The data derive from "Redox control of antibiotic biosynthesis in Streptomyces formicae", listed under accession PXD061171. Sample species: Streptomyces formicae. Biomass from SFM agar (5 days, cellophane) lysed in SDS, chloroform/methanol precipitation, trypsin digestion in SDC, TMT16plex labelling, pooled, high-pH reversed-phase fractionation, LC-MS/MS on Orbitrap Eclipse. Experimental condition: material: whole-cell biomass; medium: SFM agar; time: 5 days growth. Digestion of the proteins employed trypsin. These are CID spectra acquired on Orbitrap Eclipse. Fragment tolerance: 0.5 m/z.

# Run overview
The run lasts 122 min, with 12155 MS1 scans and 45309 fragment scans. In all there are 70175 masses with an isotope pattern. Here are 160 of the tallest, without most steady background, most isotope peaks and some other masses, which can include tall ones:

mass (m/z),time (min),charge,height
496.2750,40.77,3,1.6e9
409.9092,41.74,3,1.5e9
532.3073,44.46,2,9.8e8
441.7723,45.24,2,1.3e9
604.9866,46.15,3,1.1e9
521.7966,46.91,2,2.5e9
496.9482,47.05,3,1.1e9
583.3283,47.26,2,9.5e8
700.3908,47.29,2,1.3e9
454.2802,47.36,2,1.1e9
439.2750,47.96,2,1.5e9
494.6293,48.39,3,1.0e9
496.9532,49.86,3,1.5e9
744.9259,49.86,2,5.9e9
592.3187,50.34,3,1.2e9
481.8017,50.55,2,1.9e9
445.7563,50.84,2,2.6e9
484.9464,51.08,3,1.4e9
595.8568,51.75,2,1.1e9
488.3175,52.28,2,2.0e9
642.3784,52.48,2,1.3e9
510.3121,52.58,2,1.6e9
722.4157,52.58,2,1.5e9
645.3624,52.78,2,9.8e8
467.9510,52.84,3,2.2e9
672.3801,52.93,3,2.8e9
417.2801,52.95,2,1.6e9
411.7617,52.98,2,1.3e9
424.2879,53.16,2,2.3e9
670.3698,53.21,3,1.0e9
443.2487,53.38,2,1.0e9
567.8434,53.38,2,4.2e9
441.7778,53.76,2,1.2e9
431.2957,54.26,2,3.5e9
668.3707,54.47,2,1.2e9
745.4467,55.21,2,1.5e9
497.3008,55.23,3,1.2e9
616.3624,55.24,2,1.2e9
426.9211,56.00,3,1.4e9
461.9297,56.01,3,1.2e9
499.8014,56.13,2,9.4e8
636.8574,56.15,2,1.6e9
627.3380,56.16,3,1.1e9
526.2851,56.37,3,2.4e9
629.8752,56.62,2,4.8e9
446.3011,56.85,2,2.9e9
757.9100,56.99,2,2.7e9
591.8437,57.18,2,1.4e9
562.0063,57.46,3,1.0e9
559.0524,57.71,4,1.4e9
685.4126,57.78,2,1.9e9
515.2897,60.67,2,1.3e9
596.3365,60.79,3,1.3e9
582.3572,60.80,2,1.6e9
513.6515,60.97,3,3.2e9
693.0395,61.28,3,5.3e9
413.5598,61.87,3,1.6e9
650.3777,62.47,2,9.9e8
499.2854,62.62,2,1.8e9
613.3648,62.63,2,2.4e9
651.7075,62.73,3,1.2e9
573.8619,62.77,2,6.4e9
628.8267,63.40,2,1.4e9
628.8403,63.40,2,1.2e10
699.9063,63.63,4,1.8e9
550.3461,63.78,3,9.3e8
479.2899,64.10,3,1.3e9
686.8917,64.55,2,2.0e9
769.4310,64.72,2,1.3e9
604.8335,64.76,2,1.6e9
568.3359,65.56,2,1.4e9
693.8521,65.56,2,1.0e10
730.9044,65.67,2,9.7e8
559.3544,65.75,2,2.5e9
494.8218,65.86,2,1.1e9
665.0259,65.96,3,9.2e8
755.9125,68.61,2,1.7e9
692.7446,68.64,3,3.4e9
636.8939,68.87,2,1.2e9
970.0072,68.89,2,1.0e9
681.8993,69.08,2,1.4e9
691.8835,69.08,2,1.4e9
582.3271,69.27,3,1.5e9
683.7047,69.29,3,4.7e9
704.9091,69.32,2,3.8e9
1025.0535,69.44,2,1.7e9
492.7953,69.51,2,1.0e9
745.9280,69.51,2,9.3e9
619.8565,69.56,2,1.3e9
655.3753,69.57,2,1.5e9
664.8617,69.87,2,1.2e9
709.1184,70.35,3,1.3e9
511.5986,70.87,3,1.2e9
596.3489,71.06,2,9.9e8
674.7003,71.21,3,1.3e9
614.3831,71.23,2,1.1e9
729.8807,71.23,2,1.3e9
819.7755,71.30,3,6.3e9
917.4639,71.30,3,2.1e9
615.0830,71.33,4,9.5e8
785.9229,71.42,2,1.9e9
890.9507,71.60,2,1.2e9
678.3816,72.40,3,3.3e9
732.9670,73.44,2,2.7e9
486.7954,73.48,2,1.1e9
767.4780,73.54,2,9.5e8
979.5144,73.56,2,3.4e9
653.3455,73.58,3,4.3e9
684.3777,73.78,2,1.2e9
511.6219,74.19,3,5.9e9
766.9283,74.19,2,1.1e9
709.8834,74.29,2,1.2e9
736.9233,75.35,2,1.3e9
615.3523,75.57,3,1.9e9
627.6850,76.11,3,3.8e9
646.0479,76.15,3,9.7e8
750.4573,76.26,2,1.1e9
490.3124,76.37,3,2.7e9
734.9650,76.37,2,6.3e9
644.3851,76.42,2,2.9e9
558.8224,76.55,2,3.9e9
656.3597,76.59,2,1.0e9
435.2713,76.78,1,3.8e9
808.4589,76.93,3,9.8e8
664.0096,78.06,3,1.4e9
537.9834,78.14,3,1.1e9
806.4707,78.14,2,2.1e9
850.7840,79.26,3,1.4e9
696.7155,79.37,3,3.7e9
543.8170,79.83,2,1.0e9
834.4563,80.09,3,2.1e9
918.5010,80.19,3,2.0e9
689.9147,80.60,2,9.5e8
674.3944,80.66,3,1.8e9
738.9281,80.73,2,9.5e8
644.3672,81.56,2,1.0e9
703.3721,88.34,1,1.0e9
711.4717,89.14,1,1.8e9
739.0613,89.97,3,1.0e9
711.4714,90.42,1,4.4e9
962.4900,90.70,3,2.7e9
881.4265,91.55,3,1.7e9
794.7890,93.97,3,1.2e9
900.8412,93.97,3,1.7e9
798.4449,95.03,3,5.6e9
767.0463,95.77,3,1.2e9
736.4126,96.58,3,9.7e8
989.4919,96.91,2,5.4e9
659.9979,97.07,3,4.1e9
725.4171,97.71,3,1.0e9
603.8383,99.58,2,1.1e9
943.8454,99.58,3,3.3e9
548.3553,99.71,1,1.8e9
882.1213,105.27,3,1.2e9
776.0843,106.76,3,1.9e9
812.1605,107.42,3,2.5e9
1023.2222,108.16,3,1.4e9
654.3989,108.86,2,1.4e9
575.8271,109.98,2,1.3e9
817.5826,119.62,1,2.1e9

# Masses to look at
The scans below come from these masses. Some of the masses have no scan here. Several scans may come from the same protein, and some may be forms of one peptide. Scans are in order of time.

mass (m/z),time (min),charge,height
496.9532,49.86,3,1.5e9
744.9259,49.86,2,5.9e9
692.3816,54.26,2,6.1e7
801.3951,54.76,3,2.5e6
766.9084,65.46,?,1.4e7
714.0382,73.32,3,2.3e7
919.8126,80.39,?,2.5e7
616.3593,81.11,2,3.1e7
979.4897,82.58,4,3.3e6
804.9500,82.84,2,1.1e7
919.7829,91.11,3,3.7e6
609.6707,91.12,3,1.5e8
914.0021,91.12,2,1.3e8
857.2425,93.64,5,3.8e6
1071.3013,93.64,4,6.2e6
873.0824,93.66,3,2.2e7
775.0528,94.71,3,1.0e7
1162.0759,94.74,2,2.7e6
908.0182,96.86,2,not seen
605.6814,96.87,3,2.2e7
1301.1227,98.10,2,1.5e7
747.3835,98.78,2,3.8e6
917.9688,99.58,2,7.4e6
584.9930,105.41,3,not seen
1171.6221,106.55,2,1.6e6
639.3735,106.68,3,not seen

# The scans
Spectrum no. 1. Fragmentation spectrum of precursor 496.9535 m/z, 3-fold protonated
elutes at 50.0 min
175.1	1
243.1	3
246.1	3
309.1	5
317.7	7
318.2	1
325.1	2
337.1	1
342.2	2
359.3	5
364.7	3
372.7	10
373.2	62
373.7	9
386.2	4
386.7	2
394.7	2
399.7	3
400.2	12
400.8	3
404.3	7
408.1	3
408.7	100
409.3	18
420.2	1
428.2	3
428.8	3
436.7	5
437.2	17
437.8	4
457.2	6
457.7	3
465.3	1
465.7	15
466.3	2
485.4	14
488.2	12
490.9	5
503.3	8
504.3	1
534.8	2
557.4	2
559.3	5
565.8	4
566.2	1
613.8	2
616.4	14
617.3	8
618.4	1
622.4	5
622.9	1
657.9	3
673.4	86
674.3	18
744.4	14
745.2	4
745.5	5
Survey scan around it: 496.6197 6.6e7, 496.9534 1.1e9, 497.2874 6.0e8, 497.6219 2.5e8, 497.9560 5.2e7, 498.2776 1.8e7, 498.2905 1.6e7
Peptide candidates:
* [TMTpro]-VVNQAGGAEIAR: 0.99
Source protein: Tellurium resistance protein TerD (KY5_2444c, A0A291Q782)
Labelled peaks: y2 = 246.1 | y3-NH3 = 342.2 | y3 = 359.3 | y8++ = 373.2 | b1 = 404.3 | b5++ = 408.7 | y9++ = 436.7 | b7++ = 465.7 | b2-H2O or y10-NH3++ = 485.4 | y4 = 488.2 | b2 = 503.3 | b2 iso1 = 504.3 | y5 = 559.3 | b9++ = 565.8 | y6 = 616.4 | b10++ = 622.4 | b11++ = 657.9 | y7 = 673.4 | y7 iso1 = 674.3 | y8 = 744.4 | y8 iso1 = 745.2

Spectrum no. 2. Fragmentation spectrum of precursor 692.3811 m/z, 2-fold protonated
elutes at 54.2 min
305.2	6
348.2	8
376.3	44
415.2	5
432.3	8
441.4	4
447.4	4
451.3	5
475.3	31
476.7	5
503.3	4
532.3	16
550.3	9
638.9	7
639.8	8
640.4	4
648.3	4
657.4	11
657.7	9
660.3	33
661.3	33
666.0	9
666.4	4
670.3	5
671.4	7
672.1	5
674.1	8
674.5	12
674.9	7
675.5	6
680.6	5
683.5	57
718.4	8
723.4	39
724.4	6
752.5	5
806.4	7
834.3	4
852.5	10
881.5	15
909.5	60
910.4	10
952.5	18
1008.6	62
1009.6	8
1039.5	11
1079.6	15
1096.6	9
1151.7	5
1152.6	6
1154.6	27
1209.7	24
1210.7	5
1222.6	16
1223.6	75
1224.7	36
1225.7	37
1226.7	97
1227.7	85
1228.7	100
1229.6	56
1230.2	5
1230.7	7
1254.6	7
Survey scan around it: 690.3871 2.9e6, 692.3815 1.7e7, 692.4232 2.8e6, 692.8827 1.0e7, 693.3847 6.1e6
Peptide candidates:
* [TMTpro]-AVGQ[Deamidated]GYASGLR: 0.98
Source protein: Tellurium resistance protein TerD (KY5_2444c, A0A291Q782)
Labelled peaks: a1 = 348.2 | b1 = 376.3 | y4-NH3 = 415.2 | y4 = 432.3 | a2 = 447.4 | b2 = 475.3 | y5 = 503.3 | b3 = 532.3 | y6-H2O = 648.3 | b4 = 661.3 | y6 = 666.4 | p-H2O++ = 683.5 | b5 = 718.4 | y7 = 723.4 | y7 iso1 = 724.4 | y8-H2O = 834.3 | y8 = 852.5 | b6 = 881.5 | y9 = 909.5 | y9 iso1 = 910.4 | b7 = 952.5 | y10 = 1008.6 | y10 iso1 = 1009.6 | b8 = 1039.5 | b9-NH3 = 1079.6 | b9 = 1096.6 | b10 = 1209.7 | b10 iso1 = 1210.7

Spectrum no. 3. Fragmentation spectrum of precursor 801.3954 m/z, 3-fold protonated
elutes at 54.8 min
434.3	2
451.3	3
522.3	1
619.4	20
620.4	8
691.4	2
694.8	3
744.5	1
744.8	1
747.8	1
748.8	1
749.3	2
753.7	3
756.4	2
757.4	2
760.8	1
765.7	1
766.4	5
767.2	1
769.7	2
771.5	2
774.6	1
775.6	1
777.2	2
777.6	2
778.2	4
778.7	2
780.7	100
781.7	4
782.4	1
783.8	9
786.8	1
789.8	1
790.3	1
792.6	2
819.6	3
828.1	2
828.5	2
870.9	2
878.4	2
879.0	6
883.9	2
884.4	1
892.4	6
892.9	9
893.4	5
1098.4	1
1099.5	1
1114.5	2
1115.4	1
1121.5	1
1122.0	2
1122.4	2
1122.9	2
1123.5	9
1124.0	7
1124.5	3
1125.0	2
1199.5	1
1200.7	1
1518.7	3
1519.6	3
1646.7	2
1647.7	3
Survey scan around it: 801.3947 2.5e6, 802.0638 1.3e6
Peptide candidates:
* [TMTpro]-ASNTC[Carbamidomethyl]EMTFGDQHPAK[TMTpro]: 0.90
Source protein: Broad-specificity linear acyl-CoA dehydrogenase FadE5 (KY5_4145c, A0A291QCH4)
Labelled peaks: y1 = 451.3 | y3 = 619.4 | y3 iso1 = 620.4 | b13++ = 892.9 | b11 = 1518.7 | b11 iso1 = 1519.6 | b12 = 1646.7

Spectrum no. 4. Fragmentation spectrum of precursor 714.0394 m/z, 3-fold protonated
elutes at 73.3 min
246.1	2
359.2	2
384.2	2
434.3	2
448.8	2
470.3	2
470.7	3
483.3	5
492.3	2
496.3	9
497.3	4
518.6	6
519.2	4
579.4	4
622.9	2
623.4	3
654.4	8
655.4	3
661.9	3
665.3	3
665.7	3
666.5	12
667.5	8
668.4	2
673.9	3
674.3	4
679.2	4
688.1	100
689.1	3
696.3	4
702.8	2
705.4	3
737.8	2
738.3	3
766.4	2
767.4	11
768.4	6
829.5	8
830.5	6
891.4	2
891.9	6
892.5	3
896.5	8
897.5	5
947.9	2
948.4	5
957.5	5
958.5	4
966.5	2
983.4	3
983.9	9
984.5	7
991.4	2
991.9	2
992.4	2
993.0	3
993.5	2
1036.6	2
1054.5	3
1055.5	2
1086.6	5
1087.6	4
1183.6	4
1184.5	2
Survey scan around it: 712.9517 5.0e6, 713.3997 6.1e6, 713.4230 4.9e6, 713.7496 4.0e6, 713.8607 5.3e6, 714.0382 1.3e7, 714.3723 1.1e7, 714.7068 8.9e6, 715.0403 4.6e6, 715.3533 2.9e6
Peptide candidates:
* [TMTpro]-EYGIESAEQYGIHLAR: 0.99
Source protein: Uricase (KY5_6544, A0A291QJ10)
Labelled peaks: y3 = 359.2 | b1 = 434.3 | y4 = 496.3 | y4 iso1 = 497.3 | y11++ = 622.9 | b3 = 654.4 | b3 iso1 = 655.4 | y6 = 666.5 | b11++ = 766.4 | b4 = 767.4 | b4 iso1 = 768.4 | y7 = 829.5 | y7 iso1 = 830.5 | b5 = 896.5 | b5 iso1 = 897.5 | b14++ = 947.9 | y8 = 957.5 | b15++ = 983.9 | b7 = 1054.5 | b7 iso1 = 1055.5 | y9 = 1086.6 | b8 = 1183.6 | b8 iso1 = 1184.5

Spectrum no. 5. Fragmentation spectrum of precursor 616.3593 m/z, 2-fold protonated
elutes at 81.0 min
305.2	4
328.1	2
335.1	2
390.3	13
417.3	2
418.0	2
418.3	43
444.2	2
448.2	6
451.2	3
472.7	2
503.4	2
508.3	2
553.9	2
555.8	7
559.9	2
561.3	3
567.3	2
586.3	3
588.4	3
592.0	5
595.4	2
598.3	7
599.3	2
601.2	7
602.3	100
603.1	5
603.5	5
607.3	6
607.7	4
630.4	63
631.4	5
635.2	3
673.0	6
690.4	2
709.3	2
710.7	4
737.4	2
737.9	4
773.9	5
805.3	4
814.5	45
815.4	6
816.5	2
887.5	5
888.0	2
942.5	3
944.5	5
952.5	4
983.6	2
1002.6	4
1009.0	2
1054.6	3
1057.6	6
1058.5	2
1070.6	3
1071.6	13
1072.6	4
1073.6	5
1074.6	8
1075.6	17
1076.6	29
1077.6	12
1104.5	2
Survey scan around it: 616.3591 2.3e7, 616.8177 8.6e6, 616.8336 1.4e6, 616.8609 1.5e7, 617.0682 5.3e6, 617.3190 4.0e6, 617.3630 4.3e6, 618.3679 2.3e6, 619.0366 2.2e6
Peptide candidates:
* [TMTpro]-IPDWAGLR: 0.80
Source protein: ferredoxin--NADP(+) reductase (KY5_0953, A0A291Q2J9), if the peptide is right
Labelled peaks: a1 = 390.3 | b1 = 418.3 | y5 = 602.3 | y5 iso1 = 603.1 | b3 = 630.4 | b3 iso1 = 631.4 | y7 = 814.5 | y7 iso1 = 815.4 | b4 = 816.5 | b5 = 887.5 | b6 = 944.5 | b7 = 1057.6 | b7 iso1 = 1058.5

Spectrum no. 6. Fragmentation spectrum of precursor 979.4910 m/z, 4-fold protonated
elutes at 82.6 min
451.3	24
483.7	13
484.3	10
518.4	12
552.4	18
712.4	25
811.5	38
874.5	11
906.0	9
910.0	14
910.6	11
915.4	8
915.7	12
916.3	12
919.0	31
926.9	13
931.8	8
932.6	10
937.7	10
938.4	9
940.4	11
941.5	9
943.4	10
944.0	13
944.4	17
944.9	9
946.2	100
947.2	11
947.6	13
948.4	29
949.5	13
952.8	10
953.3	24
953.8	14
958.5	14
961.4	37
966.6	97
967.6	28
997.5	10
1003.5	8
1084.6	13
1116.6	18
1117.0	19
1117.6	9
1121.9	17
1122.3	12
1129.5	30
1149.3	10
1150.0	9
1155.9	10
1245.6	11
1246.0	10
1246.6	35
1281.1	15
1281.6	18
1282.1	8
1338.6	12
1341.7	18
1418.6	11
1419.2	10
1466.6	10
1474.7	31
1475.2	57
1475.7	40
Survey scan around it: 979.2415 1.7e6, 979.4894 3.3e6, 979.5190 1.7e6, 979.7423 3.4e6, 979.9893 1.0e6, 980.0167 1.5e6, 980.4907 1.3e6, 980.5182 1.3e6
Peptide candidates:
* [TMTpro]-DLNVSVALSGDLDDVHYNGSNANC[Carbamidomethyl]LPTDTTK[TMTpro] with an M+1 precursor: 0.55
* [TMTpro]-DLNVSVALSGDLDDVHYN[Deamidated]GSNANC[Carbamidomethyl]LPTDTTK[TMTpro]: 0.30
Either deamidation, or the instrument picked a heavier isotope.
Source protein: Uricase (KY5_6544, A0A291QJ10)
Labelled peaks for the leading candidate: y1 = 451.3 | y2 = 552.4 | b6 = 932.6 | y6 = 966.6 | y6 iso1 = 967.6 | b7 = 1003.5 | b18++ = 1117.0 | b21++ = 1245.6 | b22++ = 1281.1 | b24++ = 1418.6 | b25++ = 1475.2

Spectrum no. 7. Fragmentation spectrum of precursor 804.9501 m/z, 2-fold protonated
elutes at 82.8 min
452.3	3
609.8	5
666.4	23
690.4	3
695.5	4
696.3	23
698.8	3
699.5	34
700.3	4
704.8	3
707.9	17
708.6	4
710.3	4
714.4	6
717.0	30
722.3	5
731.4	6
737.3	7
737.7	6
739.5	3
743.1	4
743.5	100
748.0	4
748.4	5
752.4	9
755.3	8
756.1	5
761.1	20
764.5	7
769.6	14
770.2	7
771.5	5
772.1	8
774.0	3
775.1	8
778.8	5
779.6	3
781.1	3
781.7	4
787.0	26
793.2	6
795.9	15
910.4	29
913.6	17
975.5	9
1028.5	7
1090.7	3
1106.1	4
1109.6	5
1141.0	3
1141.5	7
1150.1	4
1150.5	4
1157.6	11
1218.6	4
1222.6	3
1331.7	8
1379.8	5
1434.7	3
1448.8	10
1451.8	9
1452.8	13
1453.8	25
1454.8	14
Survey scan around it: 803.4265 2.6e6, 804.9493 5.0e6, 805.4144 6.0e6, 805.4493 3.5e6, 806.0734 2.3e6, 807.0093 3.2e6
Peptide candidates:
* [TMTpro]-FEDVDAQLVLR: 0.99
Source protein: ferredoxin--NADP(+) reductase (KY5_0953, A0A291Q2J9)
Labelled peaks: b1 = 452.3 | b3 = 696.3 | y6 = 699.5 | y6 iso1 = 700.3 | p-H2O++ = 795.9 | b5 = 910.4 | y8 = 913.6 | y9 = 1028.5 | b7 = 1109.6 | y10 = 1157.6 | b8 = 1222.6 | b10 = 1434.7

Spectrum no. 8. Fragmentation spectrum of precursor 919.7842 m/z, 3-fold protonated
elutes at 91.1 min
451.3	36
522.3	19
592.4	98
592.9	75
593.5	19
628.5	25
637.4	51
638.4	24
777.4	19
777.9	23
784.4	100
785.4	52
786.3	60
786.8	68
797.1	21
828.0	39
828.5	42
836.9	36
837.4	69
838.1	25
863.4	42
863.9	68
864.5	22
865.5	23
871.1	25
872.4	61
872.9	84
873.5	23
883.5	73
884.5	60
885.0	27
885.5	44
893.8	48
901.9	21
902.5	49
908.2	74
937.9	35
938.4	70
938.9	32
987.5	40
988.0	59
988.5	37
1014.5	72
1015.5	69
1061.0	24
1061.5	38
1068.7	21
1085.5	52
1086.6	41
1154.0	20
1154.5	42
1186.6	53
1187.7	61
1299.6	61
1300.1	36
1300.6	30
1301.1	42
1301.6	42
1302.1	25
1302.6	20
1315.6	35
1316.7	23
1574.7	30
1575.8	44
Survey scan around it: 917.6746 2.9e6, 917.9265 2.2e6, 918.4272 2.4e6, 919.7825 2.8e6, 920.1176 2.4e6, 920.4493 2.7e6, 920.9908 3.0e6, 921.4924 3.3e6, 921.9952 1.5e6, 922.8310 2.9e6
Peptide candidates:
* [TMTpro]-RYDLSEDASTETAMVFGELYR: 0.99
Source protein: Tellurium resistance protein TerD (KY5_2444c, A0A291Q782)
Labelled peaks: y3 = 451.3 | b7++ = 592.4 | y5 = 637.4 | y5 iso1 = 638.4 | b11-H2O++ = 777.4 | y6 = 784.4 | y6 iso1 = 785.4 | b11++ = 786.8 | b12++ = 836.9 | y7-H2O = 865.5 | b13++ = 872.4 | y7 = 883.5 | b14++ = 938.4 | b15++ = 988.0 | y8 = 1014.5 | b16++ = 1061.0 | b6 = 1068.7 | y9 = 1085.5 | y9 iso1 = 1086.6 | b18++ = 1154.5 | y10 = 1186.6 | y11 = 1315.6 | y11 iso1 = 1316.7 | y14 = 1574.7

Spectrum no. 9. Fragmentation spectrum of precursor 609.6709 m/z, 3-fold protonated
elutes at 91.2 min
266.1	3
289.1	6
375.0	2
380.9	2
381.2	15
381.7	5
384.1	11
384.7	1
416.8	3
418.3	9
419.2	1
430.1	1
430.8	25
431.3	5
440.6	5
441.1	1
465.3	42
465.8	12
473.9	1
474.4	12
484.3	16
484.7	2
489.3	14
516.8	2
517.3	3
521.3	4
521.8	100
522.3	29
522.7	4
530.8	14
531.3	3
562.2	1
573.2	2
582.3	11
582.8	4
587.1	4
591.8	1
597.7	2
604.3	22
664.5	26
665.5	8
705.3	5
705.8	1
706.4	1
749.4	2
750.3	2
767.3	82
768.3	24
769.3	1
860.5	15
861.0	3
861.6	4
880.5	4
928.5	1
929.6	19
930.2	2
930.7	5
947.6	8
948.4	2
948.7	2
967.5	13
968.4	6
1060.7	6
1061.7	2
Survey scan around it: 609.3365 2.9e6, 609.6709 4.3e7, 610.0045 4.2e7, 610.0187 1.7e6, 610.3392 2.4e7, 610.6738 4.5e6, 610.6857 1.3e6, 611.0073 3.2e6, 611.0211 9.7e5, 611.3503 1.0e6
Peptide candidates:
* [TMTpro]-IVFPVSIYDAENR: 0.99
Source protein: Tellurium resistance protein TerD (KY5_2444c, A0A291Q782)
Labelled peaks: y2 = 289.1 | b4++ = 381.2 | y6++ = 384.1 | y3 = 418.3 | y3 iso1 = 419.2 | b5++ = 430.8 | b6-H2O++ = 465.3 | b6++ = 474.4 | y8++ = 484.3 | y4 = 489.3 | b2 = 517.3 | b7-H2O++ = 521.8 | b7++ = 530.8 | y10++ = 582.3 | y5 = 604.3 | b3 = 664.5 | b3 iso1 = 665.5 | y6 = 767.3 | y6 iso1 = 768.3 | b5 = 860.5 | y7 = 880.5 | b6-H2O = 929.6 | b6 = 947.6 | y8 = 967.5 | y8 iso1 = 968.4 | b7 = 1060.7 | b7 iso1 = 1061.7

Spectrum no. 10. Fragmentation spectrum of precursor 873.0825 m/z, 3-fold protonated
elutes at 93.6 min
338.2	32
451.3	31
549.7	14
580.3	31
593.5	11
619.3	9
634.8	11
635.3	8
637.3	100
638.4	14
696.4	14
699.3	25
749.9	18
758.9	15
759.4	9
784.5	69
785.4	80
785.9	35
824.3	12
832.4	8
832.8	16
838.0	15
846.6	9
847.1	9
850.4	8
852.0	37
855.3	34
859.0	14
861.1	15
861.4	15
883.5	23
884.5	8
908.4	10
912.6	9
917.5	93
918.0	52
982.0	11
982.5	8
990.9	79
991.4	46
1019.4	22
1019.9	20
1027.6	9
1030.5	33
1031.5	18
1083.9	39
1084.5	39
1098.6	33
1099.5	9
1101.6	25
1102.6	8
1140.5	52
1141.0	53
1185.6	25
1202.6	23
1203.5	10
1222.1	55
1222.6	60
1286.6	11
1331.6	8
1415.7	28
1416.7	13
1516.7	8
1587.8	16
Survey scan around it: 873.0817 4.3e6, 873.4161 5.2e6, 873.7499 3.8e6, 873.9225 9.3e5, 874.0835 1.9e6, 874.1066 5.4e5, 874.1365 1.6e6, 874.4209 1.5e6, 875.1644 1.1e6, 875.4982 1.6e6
Relative to scan 8, this peptide measures about 140.11 Da lighter. Recurring here: scan 8's y3, y5, y6 and y7. Moved by the same mass, divided by the ion's charge: scan 8's b15++ to 917.5 (b14++ here), b16++ to 990.9 (b15++ here), b18++ to 1084.5 (b17++ here).
Peptide candidates:
* [TMTpro]-YDLSEDASTETAM[Oxidation]VFGELYR: 0.99
Source protein: Tellurium resistance protein TerD (KY5_2444c, A0A291Q782)
Labelled peaks: y2 = 338.2 | y3 = 451.3 | y4 = 580.3 | y5-H2O = 619.3 | y5 = 637.3 | y5 iso1 = 638.4 | b3 = 696.4 | b10-H2O++ = 699.3 | b11-H2O++ = 749.9 | b11++ = 758.9 | y6 = 784.5 | b12-H2O++ = 785.4 | b13-H2O++ = 859.0 | y7 = 883.5 | b14-H2O++ = 908.4 | b5 = 912.6 | b14++ = 917.5 | y16++ = 918.0 | b15-H2O++ = 982.0 | b15++ = 990.9 | b16++ = 1019.4 | b6 = 1027.6 | y8 = 1030.5 | y8 iso1 = 1031.5 | b17++ = 1084.5 | b7 = 1098.6 | b7 iso1 = 1099.5 | y9 = 1101.6 | y9 iso1 = 1102.6 | b18++ = 1140.5 | b8 = 1185.6 | y10 = 1202.6 | y10 iso1 = 1203.5 | b19++ = 1222.1 | b9 = 1286.6 | y11 = 1331.6 | b10 = 1415.7 | b10 iso1 = 1416.7 | b11 = 1516.7 | b12 = 1587.8

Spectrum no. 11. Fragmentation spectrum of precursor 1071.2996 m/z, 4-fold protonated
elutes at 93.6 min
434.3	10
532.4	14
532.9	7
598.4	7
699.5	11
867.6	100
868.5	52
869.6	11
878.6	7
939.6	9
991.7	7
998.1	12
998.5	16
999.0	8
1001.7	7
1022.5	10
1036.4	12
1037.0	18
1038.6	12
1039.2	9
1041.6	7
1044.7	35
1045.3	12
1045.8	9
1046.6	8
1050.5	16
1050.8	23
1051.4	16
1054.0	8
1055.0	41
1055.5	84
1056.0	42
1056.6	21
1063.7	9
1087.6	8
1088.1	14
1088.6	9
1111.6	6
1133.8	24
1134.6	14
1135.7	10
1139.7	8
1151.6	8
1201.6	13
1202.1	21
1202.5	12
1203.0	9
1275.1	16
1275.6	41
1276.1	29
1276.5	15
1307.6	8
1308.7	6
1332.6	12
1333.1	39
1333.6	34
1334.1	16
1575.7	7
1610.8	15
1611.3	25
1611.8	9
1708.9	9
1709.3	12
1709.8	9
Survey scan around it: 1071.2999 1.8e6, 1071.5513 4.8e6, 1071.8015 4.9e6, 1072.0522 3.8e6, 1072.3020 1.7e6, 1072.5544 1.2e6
Peptide candidates:
* [TMTpro]-LAENELAESFEDADRNPPVFDPATNTAPVPATFK[TMTpro]: 0.90
Source protein: Broad-specificity linear acyl-CoA dehydrogenase FadE5 (KY5_4145c, A0A291QCH4)
Labelled peaks: y1-NH3 or y5++ = 434.3 | y7++ = 532.4 | y2 = 598.4 | y3 = 699.5 | y5 = 867.6 | y5 iso1 = 868.5 | b15++ = 998.5 | y26+++ = 1037.0 | y17++ = 1039.2 | b16++ = 1055.0 | y7 = 1063.7 | y18++ = 1088.1 | b19++ = 1201.6 | b20++ = 1275.6 | b21++ = 1333.1

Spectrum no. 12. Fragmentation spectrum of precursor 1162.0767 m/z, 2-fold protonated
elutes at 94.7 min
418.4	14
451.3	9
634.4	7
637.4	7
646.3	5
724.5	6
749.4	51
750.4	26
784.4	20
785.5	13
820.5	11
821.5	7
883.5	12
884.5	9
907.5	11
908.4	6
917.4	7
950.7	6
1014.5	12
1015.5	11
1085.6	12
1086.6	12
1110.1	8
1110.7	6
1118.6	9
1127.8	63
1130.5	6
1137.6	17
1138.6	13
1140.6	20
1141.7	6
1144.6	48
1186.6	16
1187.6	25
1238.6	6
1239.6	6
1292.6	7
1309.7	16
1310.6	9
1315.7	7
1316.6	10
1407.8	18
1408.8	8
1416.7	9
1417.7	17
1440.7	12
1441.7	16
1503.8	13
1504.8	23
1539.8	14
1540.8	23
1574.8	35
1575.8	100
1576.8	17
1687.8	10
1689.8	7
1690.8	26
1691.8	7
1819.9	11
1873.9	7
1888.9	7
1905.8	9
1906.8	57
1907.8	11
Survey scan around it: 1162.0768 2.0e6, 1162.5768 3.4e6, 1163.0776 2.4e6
Compared with scan 8, this peptide measures about 434.19 Da lighter. Recurring here: scan 8's y5, y6, y7, y8, y9, y10, y11 and y14. Moved by the same mass: that scan's b6 to 634.4 (b3 here).
Peptide candidates:
* [TMTpro]-LSEDASTETAMVFGELYR: 0.99
Source protein: Tellurium resistance protein TerD (KY5_2444c, A0A291Q782)
Labelled peaks: b1 = 418.4 | y3 = 451.3 | b3 = 634.4 | y5 = 637.4 | b4 = 749.4 | b4 iso1 = 750.4 | y6 = 784.4 | b5 = 820.5 | b5 iso1 = 821.5 | y7 = 883.5 | b6 = 907.5 | b6 iso1 = 908.4 | y8 = 1014.5 | y9 = 1085.6 | b8 = 1137.6 | b8 iso1 = 1138.6 | y10 = 1186.6 | b9 = 1238.6 | b9 iso1 = 1239.6 | b10-NH3 = 1292.6 | b10 = 1309.7 | b10 iso1 = 1310.6 | y11 = 1315.7 | y12 = 1416.7 | b11 = 1440.7 | y13 = 1503.8 | b12 = 1539.8 | y14 = 1574.8 | y15 = 1689.8 | y17-NH3 = 1888.9 | y17 = 1905.8

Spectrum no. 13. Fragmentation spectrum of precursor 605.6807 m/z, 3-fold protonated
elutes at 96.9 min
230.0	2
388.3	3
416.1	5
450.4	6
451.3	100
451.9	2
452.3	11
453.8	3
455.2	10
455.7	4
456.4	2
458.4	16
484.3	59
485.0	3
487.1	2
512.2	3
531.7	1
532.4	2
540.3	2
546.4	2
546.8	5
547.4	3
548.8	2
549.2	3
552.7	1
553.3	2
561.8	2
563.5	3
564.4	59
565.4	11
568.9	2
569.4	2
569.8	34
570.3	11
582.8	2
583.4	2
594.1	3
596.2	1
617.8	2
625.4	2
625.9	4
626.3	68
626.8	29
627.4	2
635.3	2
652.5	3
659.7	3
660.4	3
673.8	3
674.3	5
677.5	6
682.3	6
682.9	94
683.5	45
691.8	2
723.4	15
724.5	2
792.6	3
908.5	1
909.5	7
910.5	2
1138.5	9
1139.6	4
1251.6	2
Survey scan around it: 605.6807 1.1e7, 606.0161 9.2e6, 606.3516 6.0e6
Peptide candidates:
* [TMTpro]-FEAAWNDLLK[TMTpro]: 0.99
Source protein: Transaldolase (tal, A0A291Q5R4)
Labelled peaks: y1 = 451.3 | y5++ = 453.8 | b5++ = 455.2 | y6++ = 546.8 | y2 = 564.4 | y2 iso1 = 565.4 | b7++ = 569.8 | b8++ = 626.3 | b3 = 652.5 | y3-NH3 = 660.4 | y3 = 677.5 | b4 = 723.4 | b4 iso1 = 724.5 | y4 = 792.6 | b5 = 909.5 | b5 iso1 = 910.5 | b7 = 1138.5 | b7 iso1 = 1139.6 | b8 = 1251.6

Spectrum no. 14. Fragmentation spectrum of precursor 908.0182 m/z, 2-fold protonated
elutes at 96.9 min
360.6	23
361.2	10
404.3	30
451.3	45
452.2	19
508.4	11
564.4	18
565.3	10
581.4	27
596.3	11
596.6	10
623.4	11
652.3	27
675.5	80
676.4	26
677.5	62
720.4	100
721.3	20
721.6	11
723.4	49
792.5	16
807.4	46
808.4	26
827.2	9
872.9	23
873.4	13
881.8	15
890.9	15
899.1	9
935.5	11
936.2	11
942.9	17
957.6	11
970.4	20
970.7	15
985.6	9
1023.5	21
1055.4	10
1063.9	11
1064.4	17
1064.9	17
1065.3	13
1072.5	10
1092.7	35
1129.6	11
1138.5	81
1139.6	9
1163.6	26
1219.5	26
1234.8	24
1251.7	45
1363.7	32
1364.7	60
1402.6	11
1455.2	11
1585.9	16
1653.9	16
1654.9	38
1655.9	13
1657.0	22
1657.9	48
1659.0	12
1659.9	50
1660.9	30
The same neutral mass as scan 13, in a different charge state and at about the same time. Shared peaks include scan 13's b3, b4, b7, b8, y1, y2, y3 and y4.
Peptide candidates:
* [TMTpro]-FEAAWNDLLK[TMTpro]: 0.99
Source protein: Transaldolase (tal, A0A291Q5R4)
Labelled peaks: y1 = 451.3 | y2 = 564.4 | b2 = 581.4 | b3 = 652.3 | y3 = 677.5 | b4 = 723.4 | y4 = 792.5 | p-H2O++ = 899.1 | b6 = 1023.5 | y6 = 1092.7 | b7 = 1138.5 | b7 iso1 = 1139.6 | y7 = 1163.6 | y8 = 1234.8 | b8 = 1251.7 | y9 = 1363.7 | b9 = 1364.7

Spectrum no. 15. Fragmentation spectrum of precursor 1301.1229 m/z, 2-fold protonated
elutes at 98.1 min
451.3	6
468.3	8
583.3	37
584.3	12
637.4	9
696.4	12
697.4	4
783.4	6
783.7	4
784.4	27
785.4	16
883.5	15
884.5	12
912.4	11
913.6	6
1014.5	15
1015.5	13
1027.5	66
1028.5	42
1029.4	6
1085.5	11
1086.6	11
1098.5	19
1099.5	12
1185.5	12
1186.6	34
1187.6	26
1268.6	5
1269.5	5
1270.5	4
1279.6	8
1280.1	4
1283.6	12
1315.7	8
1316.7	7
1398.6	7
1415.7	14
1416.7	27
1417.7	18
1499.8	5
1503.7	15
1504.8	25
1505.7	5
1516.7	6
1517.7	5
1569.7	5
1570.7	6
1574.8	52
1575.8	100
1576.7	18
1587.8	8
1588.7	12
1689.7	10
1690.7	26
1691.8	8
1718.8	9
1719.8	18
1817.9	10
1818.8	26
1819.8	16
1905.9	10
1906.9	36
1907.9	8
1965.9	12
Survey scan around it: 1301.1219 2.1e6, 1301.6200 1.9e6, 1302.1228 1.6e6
Relative to scan 10, this peptide measures about 15.99 Da lighter. Recurring here: that scan's b8, b10, b11, b12, y3, y5, y6 and y7. Shifted by that mass: that scan's y8 to 1014.5, y9 to 1085.5, y10 to 1186.6, y11 to 1315.7.
Peptide candidates:
* [TMTpro]-YDLSEDASTETAMVFGELYR: 0.99
Source protein: Tellurium resistance protein TerD (KY5_2444c, A0A291Q782)
Labelled peaks: y3 = 451.3 | b1 = 468.3 | b2 = 583.3 | b2 iso1 = 584.3 | y5 = 637.4 | b3 = 696.4 | b3 iso1 = 697.4 | b4 = 783.4 | y6 = 784.4 | y6 iso1 = 785.4 | y7 = 883.5 | b5 = 912.4 | b5 iso1 = 913.6 | y8 = 1014.5 | b6 = 1027.5 | b6 iso1 = 1028.5 | y9 = 1085.5 | b7 = 1098.5 | b7 iso1 = 1099.5 | b8 = 1185.5 | y10 = 1186.6 | y10 iso1 = 1187.6 | b9-H2O = 1268.6 | b9-H2O iso1 = 1269.5 | y11 = 1315.7 | y11 iso1 = 1316.7 | y12-H2O = 1398.6 | b10 = 1415.7 | y12 = 1416.7 | y12 iso1 = 1417.7 | y13 = 1503.7 | b11 = 1516.7 | b11 iso1 = 1517.7 | b12-H2O = 1569.7 | b12-NH3 = 1570.7 | y14 = 1574.8 | b12 = 1587.8 | y15 = 1689.7 | a13 = 1690.7 | b13 = 1718.8 | b14 = 1817.9 | y16 = 1818.8 | y16 iso1 = 1819.8 | y17 = 1905.9

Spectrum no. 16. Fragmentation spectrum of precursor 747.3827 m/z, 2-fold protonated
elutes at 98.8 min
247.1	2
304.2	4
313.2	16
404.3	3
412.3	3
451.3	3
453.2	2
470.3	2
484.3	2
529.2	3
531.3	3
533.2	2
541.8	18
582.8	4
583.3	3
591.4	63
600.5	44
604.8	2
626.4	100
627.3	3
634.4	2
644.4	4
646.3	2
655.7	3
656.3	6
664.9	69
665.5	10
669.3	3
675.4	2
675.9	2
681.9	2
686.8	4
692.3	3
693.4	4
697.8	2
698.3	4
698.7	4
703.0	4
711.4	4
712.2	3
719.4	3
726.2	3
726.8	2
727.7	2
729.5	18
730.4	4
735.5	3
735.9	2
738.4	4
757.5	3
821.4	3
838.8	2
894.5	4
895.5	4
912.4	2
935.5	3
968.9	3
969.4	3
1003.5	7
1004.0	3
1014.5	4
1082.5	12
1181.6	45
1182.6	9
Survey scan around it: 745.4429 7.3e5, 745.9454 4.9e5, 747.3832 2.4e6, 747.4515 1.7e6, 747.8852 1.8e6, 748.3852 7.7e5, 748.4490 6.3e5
Peptide candidates:
* [TMTpro]-VSSDQNFVFF: 0.90
Source protein: Tellurium resistance protein TerD (KY5_2444c, A0A291Q782)
Labelled peaks: y2 = 313.2 | b1 = 404.3 | y3 = 412.3 | y5-NH3 = 656.3 | a4 = 665.5 | b4-H2O = 675.4 | b4 = 693.4 | b5 = 821.4 | b6 = 935.5 | y8 = 1003.5 | b7 = 1082.5 | b8 = 1181.6 | b8 iso1 = 1182.6

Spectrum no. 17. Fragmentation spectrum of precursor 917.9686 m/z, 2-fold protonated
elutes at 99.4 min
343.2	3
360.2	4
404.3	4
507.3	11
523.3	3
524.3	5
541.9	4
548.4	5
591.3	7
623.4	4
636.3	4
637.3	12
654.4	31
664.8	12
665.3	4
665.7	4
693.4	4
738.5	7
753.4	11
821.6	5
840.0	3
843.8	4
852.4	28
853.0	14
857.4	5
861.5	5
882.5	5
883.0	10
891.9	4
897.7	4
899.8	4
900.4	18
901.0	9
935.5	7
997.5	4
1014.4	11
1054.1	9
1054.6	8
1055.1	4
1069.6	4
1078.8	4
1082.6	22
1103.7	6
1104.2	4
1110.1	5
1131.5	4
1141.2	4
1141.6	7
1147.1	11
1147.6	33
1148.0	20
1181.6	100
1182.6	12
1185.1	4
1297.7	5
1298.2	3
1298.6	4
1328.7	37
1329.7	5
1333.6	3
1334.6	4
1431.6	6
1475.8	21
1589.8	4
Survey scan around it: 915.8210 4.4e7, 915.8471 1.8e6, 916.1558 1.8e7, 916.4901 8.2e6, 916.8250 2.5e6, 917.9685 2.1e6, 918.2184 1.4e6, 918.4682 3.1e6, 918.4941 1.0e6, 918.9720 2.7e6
Compared with scan 16, the neutral mass is about 341.17 Da heavier. Shared peaks include that scan's b1, b4, b5, b6, b7 and b8. Shifted by that mass: scan 16's y2 to 654.4 (y5 here), y3 to 753.4 (y6 here).
Peptide candidates:
* [TMTpro]-VSSDQNFVFFNNL: 0.99
Source protein: Tellurium resistance protein TerD (KY5_2444c, A0A291Q782)
Labelled peaks: y3-NH3 = 343.2 | y3 = 360.2 | b1 = 404.3 | y4 = 507.3 | y5-H2O = 636.3 | y5-NH3 = 637.3 | y5 = 654.4 | a4 = 665.3 | b4 = 693.4 | y6 = 753.4 | b5 = 821.6 | y7-H2O = 882.5 | y7 = 900.4 | b6 = 935.5 | y8-NH3 = 997.5 | y8 = 1014.4 | a7 = 1054.6 | b7 = 1082.6 | b8 = 1181.6 | b8 iso1 = 1182.6 | b9 = 1328.7 | b9 iso1 = 1329.7 | y12 = 1431.6 | b10 = 1475.8 | b11 = 1589.8

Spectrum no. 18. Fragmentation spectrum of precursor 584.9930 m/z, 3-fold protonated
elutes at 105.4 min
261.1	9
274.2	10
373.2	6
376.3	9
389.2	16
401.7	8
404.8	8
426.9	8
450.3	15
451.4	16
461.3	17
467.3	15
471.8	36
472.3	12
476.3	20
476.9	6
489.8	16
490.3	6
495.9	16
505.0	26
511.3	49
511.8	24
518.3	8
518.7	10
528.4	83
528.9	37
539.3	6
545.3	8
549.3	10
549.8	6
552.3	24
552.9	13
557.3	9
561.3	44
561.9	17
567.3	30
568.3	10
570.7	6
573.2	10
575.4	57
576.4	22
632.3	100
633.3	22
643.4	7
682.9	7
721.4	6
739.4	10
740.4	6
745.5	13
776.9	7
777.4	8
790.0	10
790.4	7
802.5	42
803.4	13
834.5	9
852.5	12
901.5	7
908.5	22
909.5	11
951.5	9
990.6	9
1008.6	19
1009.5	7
Peptide candidates:
* EAPGLTAVLVGLGWDVR: 0.99
Source protein: Tellurium resistance protein TerD (KY5_2444c, A0A291Q782)
Labelled peaks: y2 = 274.2 | y6++ = 373.2 | y3 = 389.2 | y7++ = 401.7 | b9++ = 426.9 | y8++ = 451.4 | b10-H2O++ = 467.3 | b10++ = 476.3 | b11-H2O++ = 495.9 | b11++ = 505.0 | b12-H2O++ or b6-NH3 = 552.3 | y4-H2O or y10++ = 557.3 | b12++ = 561.3 | y4 = 575.4 | y4 iso1 = 576.4 | y5 = 632.3 | y5 iso1 = 633.3 | y12++ = 643.4 | b14++ = 682.9 | b8-H2O = 721.4 | b8 = 739.4 | y6 = 745.5 | y15++ = 776.9 | b16++ = 790.0 | y7 = 802.5 | y7 iso1 = 803.4 | b9-H2O = 834.5 | b9 = 852.5 | y8 = 901.5 | b10 = 951.5 | b11-H2O = 990.6 | b11 = 1008.6 | b11 iso1 = 1009.5

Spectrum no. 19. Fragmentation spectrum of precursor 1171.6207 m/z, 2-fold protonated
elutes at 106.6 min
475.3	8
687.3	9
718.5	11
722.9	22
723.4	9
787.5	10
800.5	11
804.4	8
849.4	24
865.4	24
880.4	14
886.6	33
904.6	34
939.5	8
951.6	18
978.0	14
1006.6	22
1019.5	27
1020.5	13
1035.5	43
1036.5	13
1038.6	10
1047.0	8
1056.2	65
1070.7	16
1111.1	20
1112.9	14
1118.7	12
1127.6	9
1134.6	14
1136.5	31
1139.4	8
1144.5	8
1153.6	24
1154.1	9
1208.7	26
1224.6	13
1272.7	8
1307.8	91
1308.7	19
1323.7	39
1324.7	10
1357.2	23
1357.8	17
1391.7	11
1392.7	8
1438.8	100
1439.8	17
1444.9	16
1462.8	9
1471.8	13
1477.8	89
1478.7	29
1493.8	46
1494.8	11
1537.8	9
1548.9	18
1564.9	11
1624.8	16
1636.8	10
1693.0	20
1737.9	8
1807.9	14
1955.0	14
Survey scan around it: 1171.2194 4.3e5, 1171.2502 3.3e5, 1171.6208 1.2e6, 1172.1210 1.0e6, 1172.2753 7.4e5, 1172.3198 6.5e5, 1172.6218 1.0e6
Peptide candidates:
* [TMTpro]-AVGQGYASGLRGIASDFGVNV: 0.99
Source protein: a variant or close relative of Tellurium resistance protein TerD (KY5_2444c, A0A291Q782)
Labelled peaks: b2 = 475.3 | y16-H2O++ = 804.4 | b6 = 880.4 | b16++ or y9-NH3 = 904.6 | b7 = 951.6 | b17++ = 978.0 | b18++ = 1006.6 | b8 = 1038.6 | b19-H2O++ = 1047.0 | b19++ = 1056.2 | y11 = 1134.6 | b10 = 1208.7 | y14 = 1391.7 | y14 iso1 = 1392.7 | y15 = 1462.8 | b15 = 1693.0 | b16 = 1807.9 | b17 = 1955.0

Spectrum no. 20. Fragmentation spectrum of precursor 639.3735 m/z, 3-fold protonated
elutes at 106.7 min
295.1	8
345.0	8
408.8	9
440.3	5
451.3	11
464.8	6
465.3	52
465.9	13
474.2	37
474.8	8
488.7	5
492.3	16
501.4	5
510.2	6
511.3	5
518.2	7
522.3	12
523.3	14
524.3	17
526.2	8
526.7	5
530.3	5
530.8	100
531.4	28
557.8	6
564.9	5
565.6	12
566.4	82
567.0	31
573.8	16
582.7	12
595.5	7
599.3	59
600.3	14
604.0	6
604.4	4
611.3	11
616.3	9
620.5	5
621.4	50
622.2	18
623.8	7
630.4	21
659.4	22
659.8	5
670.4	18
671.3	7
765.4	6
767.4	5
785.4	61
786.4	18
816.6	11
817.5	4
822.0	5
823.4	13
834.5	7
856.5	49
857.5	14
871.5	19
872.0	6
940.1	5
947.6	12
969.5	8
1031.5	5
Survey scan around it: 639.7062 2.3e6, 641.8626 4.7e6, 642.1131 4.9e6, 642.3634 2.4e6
Peptide candidates:
* [TMTpro]-ETVLSLLADAPDLVR: 0.90
Source protein: ferredoxin--NADP(+) reductase (KY5_0953, A0A291Q2J9)
Labelled peaks: b7++ = 530.8 | b8++ = 566.4 | y5 = 599.3 | y5 iso1 = 600.3 | b3-H2O = 616.3 | b10++ = 659.4 | y6 = 670.4 | y6 iso1 = 671.3 | b12++ = 765.4 | y7 = 785.4 | y7 iso1 = 786.4 | b5-H2O = 816.6 | b5-H2O iso1 = 817.5 | b13++ = 822.0 | b5 = 834.5 | y8 = 856.5 | y8 iso1 = 857.5 | b14++ = 871.5 | b6 = 947.6 | y9 = 969.5

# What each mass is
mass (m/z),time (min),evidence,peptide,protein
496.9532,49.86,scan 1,[TMTpro]-VVNQAGGAEIAR,Tellurium resistance protein TerD (A0A291Q782)
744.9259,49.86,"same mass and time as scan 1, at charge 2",[TMTpro]-VVNQAGGAEIAR,Tellurium resistance protein TerD (A0A291Q782)
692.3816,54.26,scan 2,[TMTpro]-AVGQ[Deamidated]GYASGLR,Tellurium resistance protein TerD (A0A291Q782)
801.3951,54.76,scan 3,[TMTpro]-ASNTC[Carbamidomethyl]EMTFGDQHPAK[TMTpro],Broad-specificity linear acyl-CoA dehydrogenase FadE5 (A0A291QCH4)
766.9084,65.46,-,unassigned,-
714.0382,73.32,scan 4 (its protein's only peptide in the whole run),[TMTpro]-EYGIESAEQYGIHLAR,Uricase (A0A291QJ10) (rests on one peptide)
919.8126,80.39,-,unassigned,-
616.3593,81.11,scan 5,[TMTpro]-IPDWAGLR (uncertain),"ferredoxin--NADP(+) reductase (A0A291Q2J9), if the peptide is right"
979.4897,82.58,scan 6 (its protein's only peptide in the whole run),[TMTpro]-DLNVSVALSGDLDDVHYNGSNANC[Carbamidomethyl]LPTDTTK[TMTpro] with an M+1 precursor (uncertain),Uricase (A0A291QJ10) (rests on one peptide)
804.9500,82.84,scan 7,[TMTpro]-FEDVDAQLVLR,ferredoxin--NADP(+) reductase (A0A291Q2J9)
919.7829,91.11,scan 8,[TMTpro]-RYDLSEDASTETAMVFGELYR,Tellurium resistance protein TerD (A0A291Q782)
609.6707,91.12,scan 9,[TMTpro]-IVFPVSIYDAENR,Tellurium resistance protein TerD (A0A291Q782)
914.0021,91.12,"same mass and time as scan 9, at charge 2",[TMTpro]-IVFPVSIYDAENR,Tellurium resistance protein TerD (A0A291Q782)
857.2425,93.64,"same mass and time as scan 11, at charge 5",[TMTpro]-LAENELAESFEDADRNPPVFDPATNTAPVPATFK[TMTpro],Broad-specificity linear acyl-CoA dehydrogenase FadE5 (A0A291QCH4)
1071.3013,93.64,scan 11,[TMTpro]-LAENELAESFEDADRNPPVFDPATNTAPVPATFK[TMTpro],Broad-specificity linear acyl-CoA dehydrogenase FadE5 (A0A291QCH4)
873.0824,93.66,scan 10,[TMTpro]-YDLSEDASTETAM[Oxidation]VFGELYR,Tellurium resistance protein TerD (A0A291Q782)
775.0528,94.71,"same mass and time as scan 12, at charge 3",[TMTpro]-LSEDASTETAMVFGELYR,Tellurium resistance protein TerD (A0A291Q782)
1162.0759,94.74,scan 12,[TMTpro]-LSEDASTETAMVFGELYR,Tellurium resistance protein TerD (A0A291Q782)
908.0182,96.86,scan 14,[TMTpro]-FEAAWNDLLK[TMTpro],tal
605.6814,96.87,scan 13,[TMTpro]-FEAAWNDLLK[TMTpro],tal
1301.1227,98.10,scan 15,[TMTpro]-YDLSEDASTETAMVFGELYR,Tellurium resistance protein TerD (A0A291Q782)
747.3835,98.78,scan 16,[TMTpro]-VSSDQNFVFF,Tellurium resistance protein TerD (A0A291Q782)
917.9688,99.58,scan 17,[TMTpro]-VSSDQNFVFFNNL,Tellurium resistance protein TerD (A0A291Q782)
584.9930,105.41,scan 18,EAPGLTAVLVGLGWDVR,Tellurium resistance protein TerD (A0A291Q782)
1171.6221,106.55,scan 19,[TMTpro]-AVGQGYASGLRGIASDFGVNV,a variant or close relative of Tellurium resistance protein TerD (A0A291Q782)
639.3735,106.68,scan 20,[TMTpro]-ETVLSLLADAPDLVR,ferredoxin--NADP(+) reductase (A0A291Q2J9)

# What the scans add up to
- Scans 1, 2, 8, 9, 10, 12, 15, 16, 17, 18 and 19: 10 peptides of Tellurium resistance protein TerD (KY5_2444c, A0A291Q782) or of its close relatives.
- Scans 3 and 11: 2 peptides of Broad-specificity linear acyl-CoA dehydrogenase FadE5 (KY5_4145c, A0A291QCH4). These scans cover residues 48-81 and 262-277 of its 608 residues.
- Scans 4 and 6: 2 peptides of Uricase (KY5_6544, A0A291QJ10). These scans cover residues 31-61 and 70-85 of its 310 residues.
- Scans 7 and 20: 2 peptides of ferredoxin--NADP(+) reductase (KY5_0953, A0A291Q2J9). These scans cover residues 310-320 and 381-395 of its 455 residues. Scan 5 may belong here too.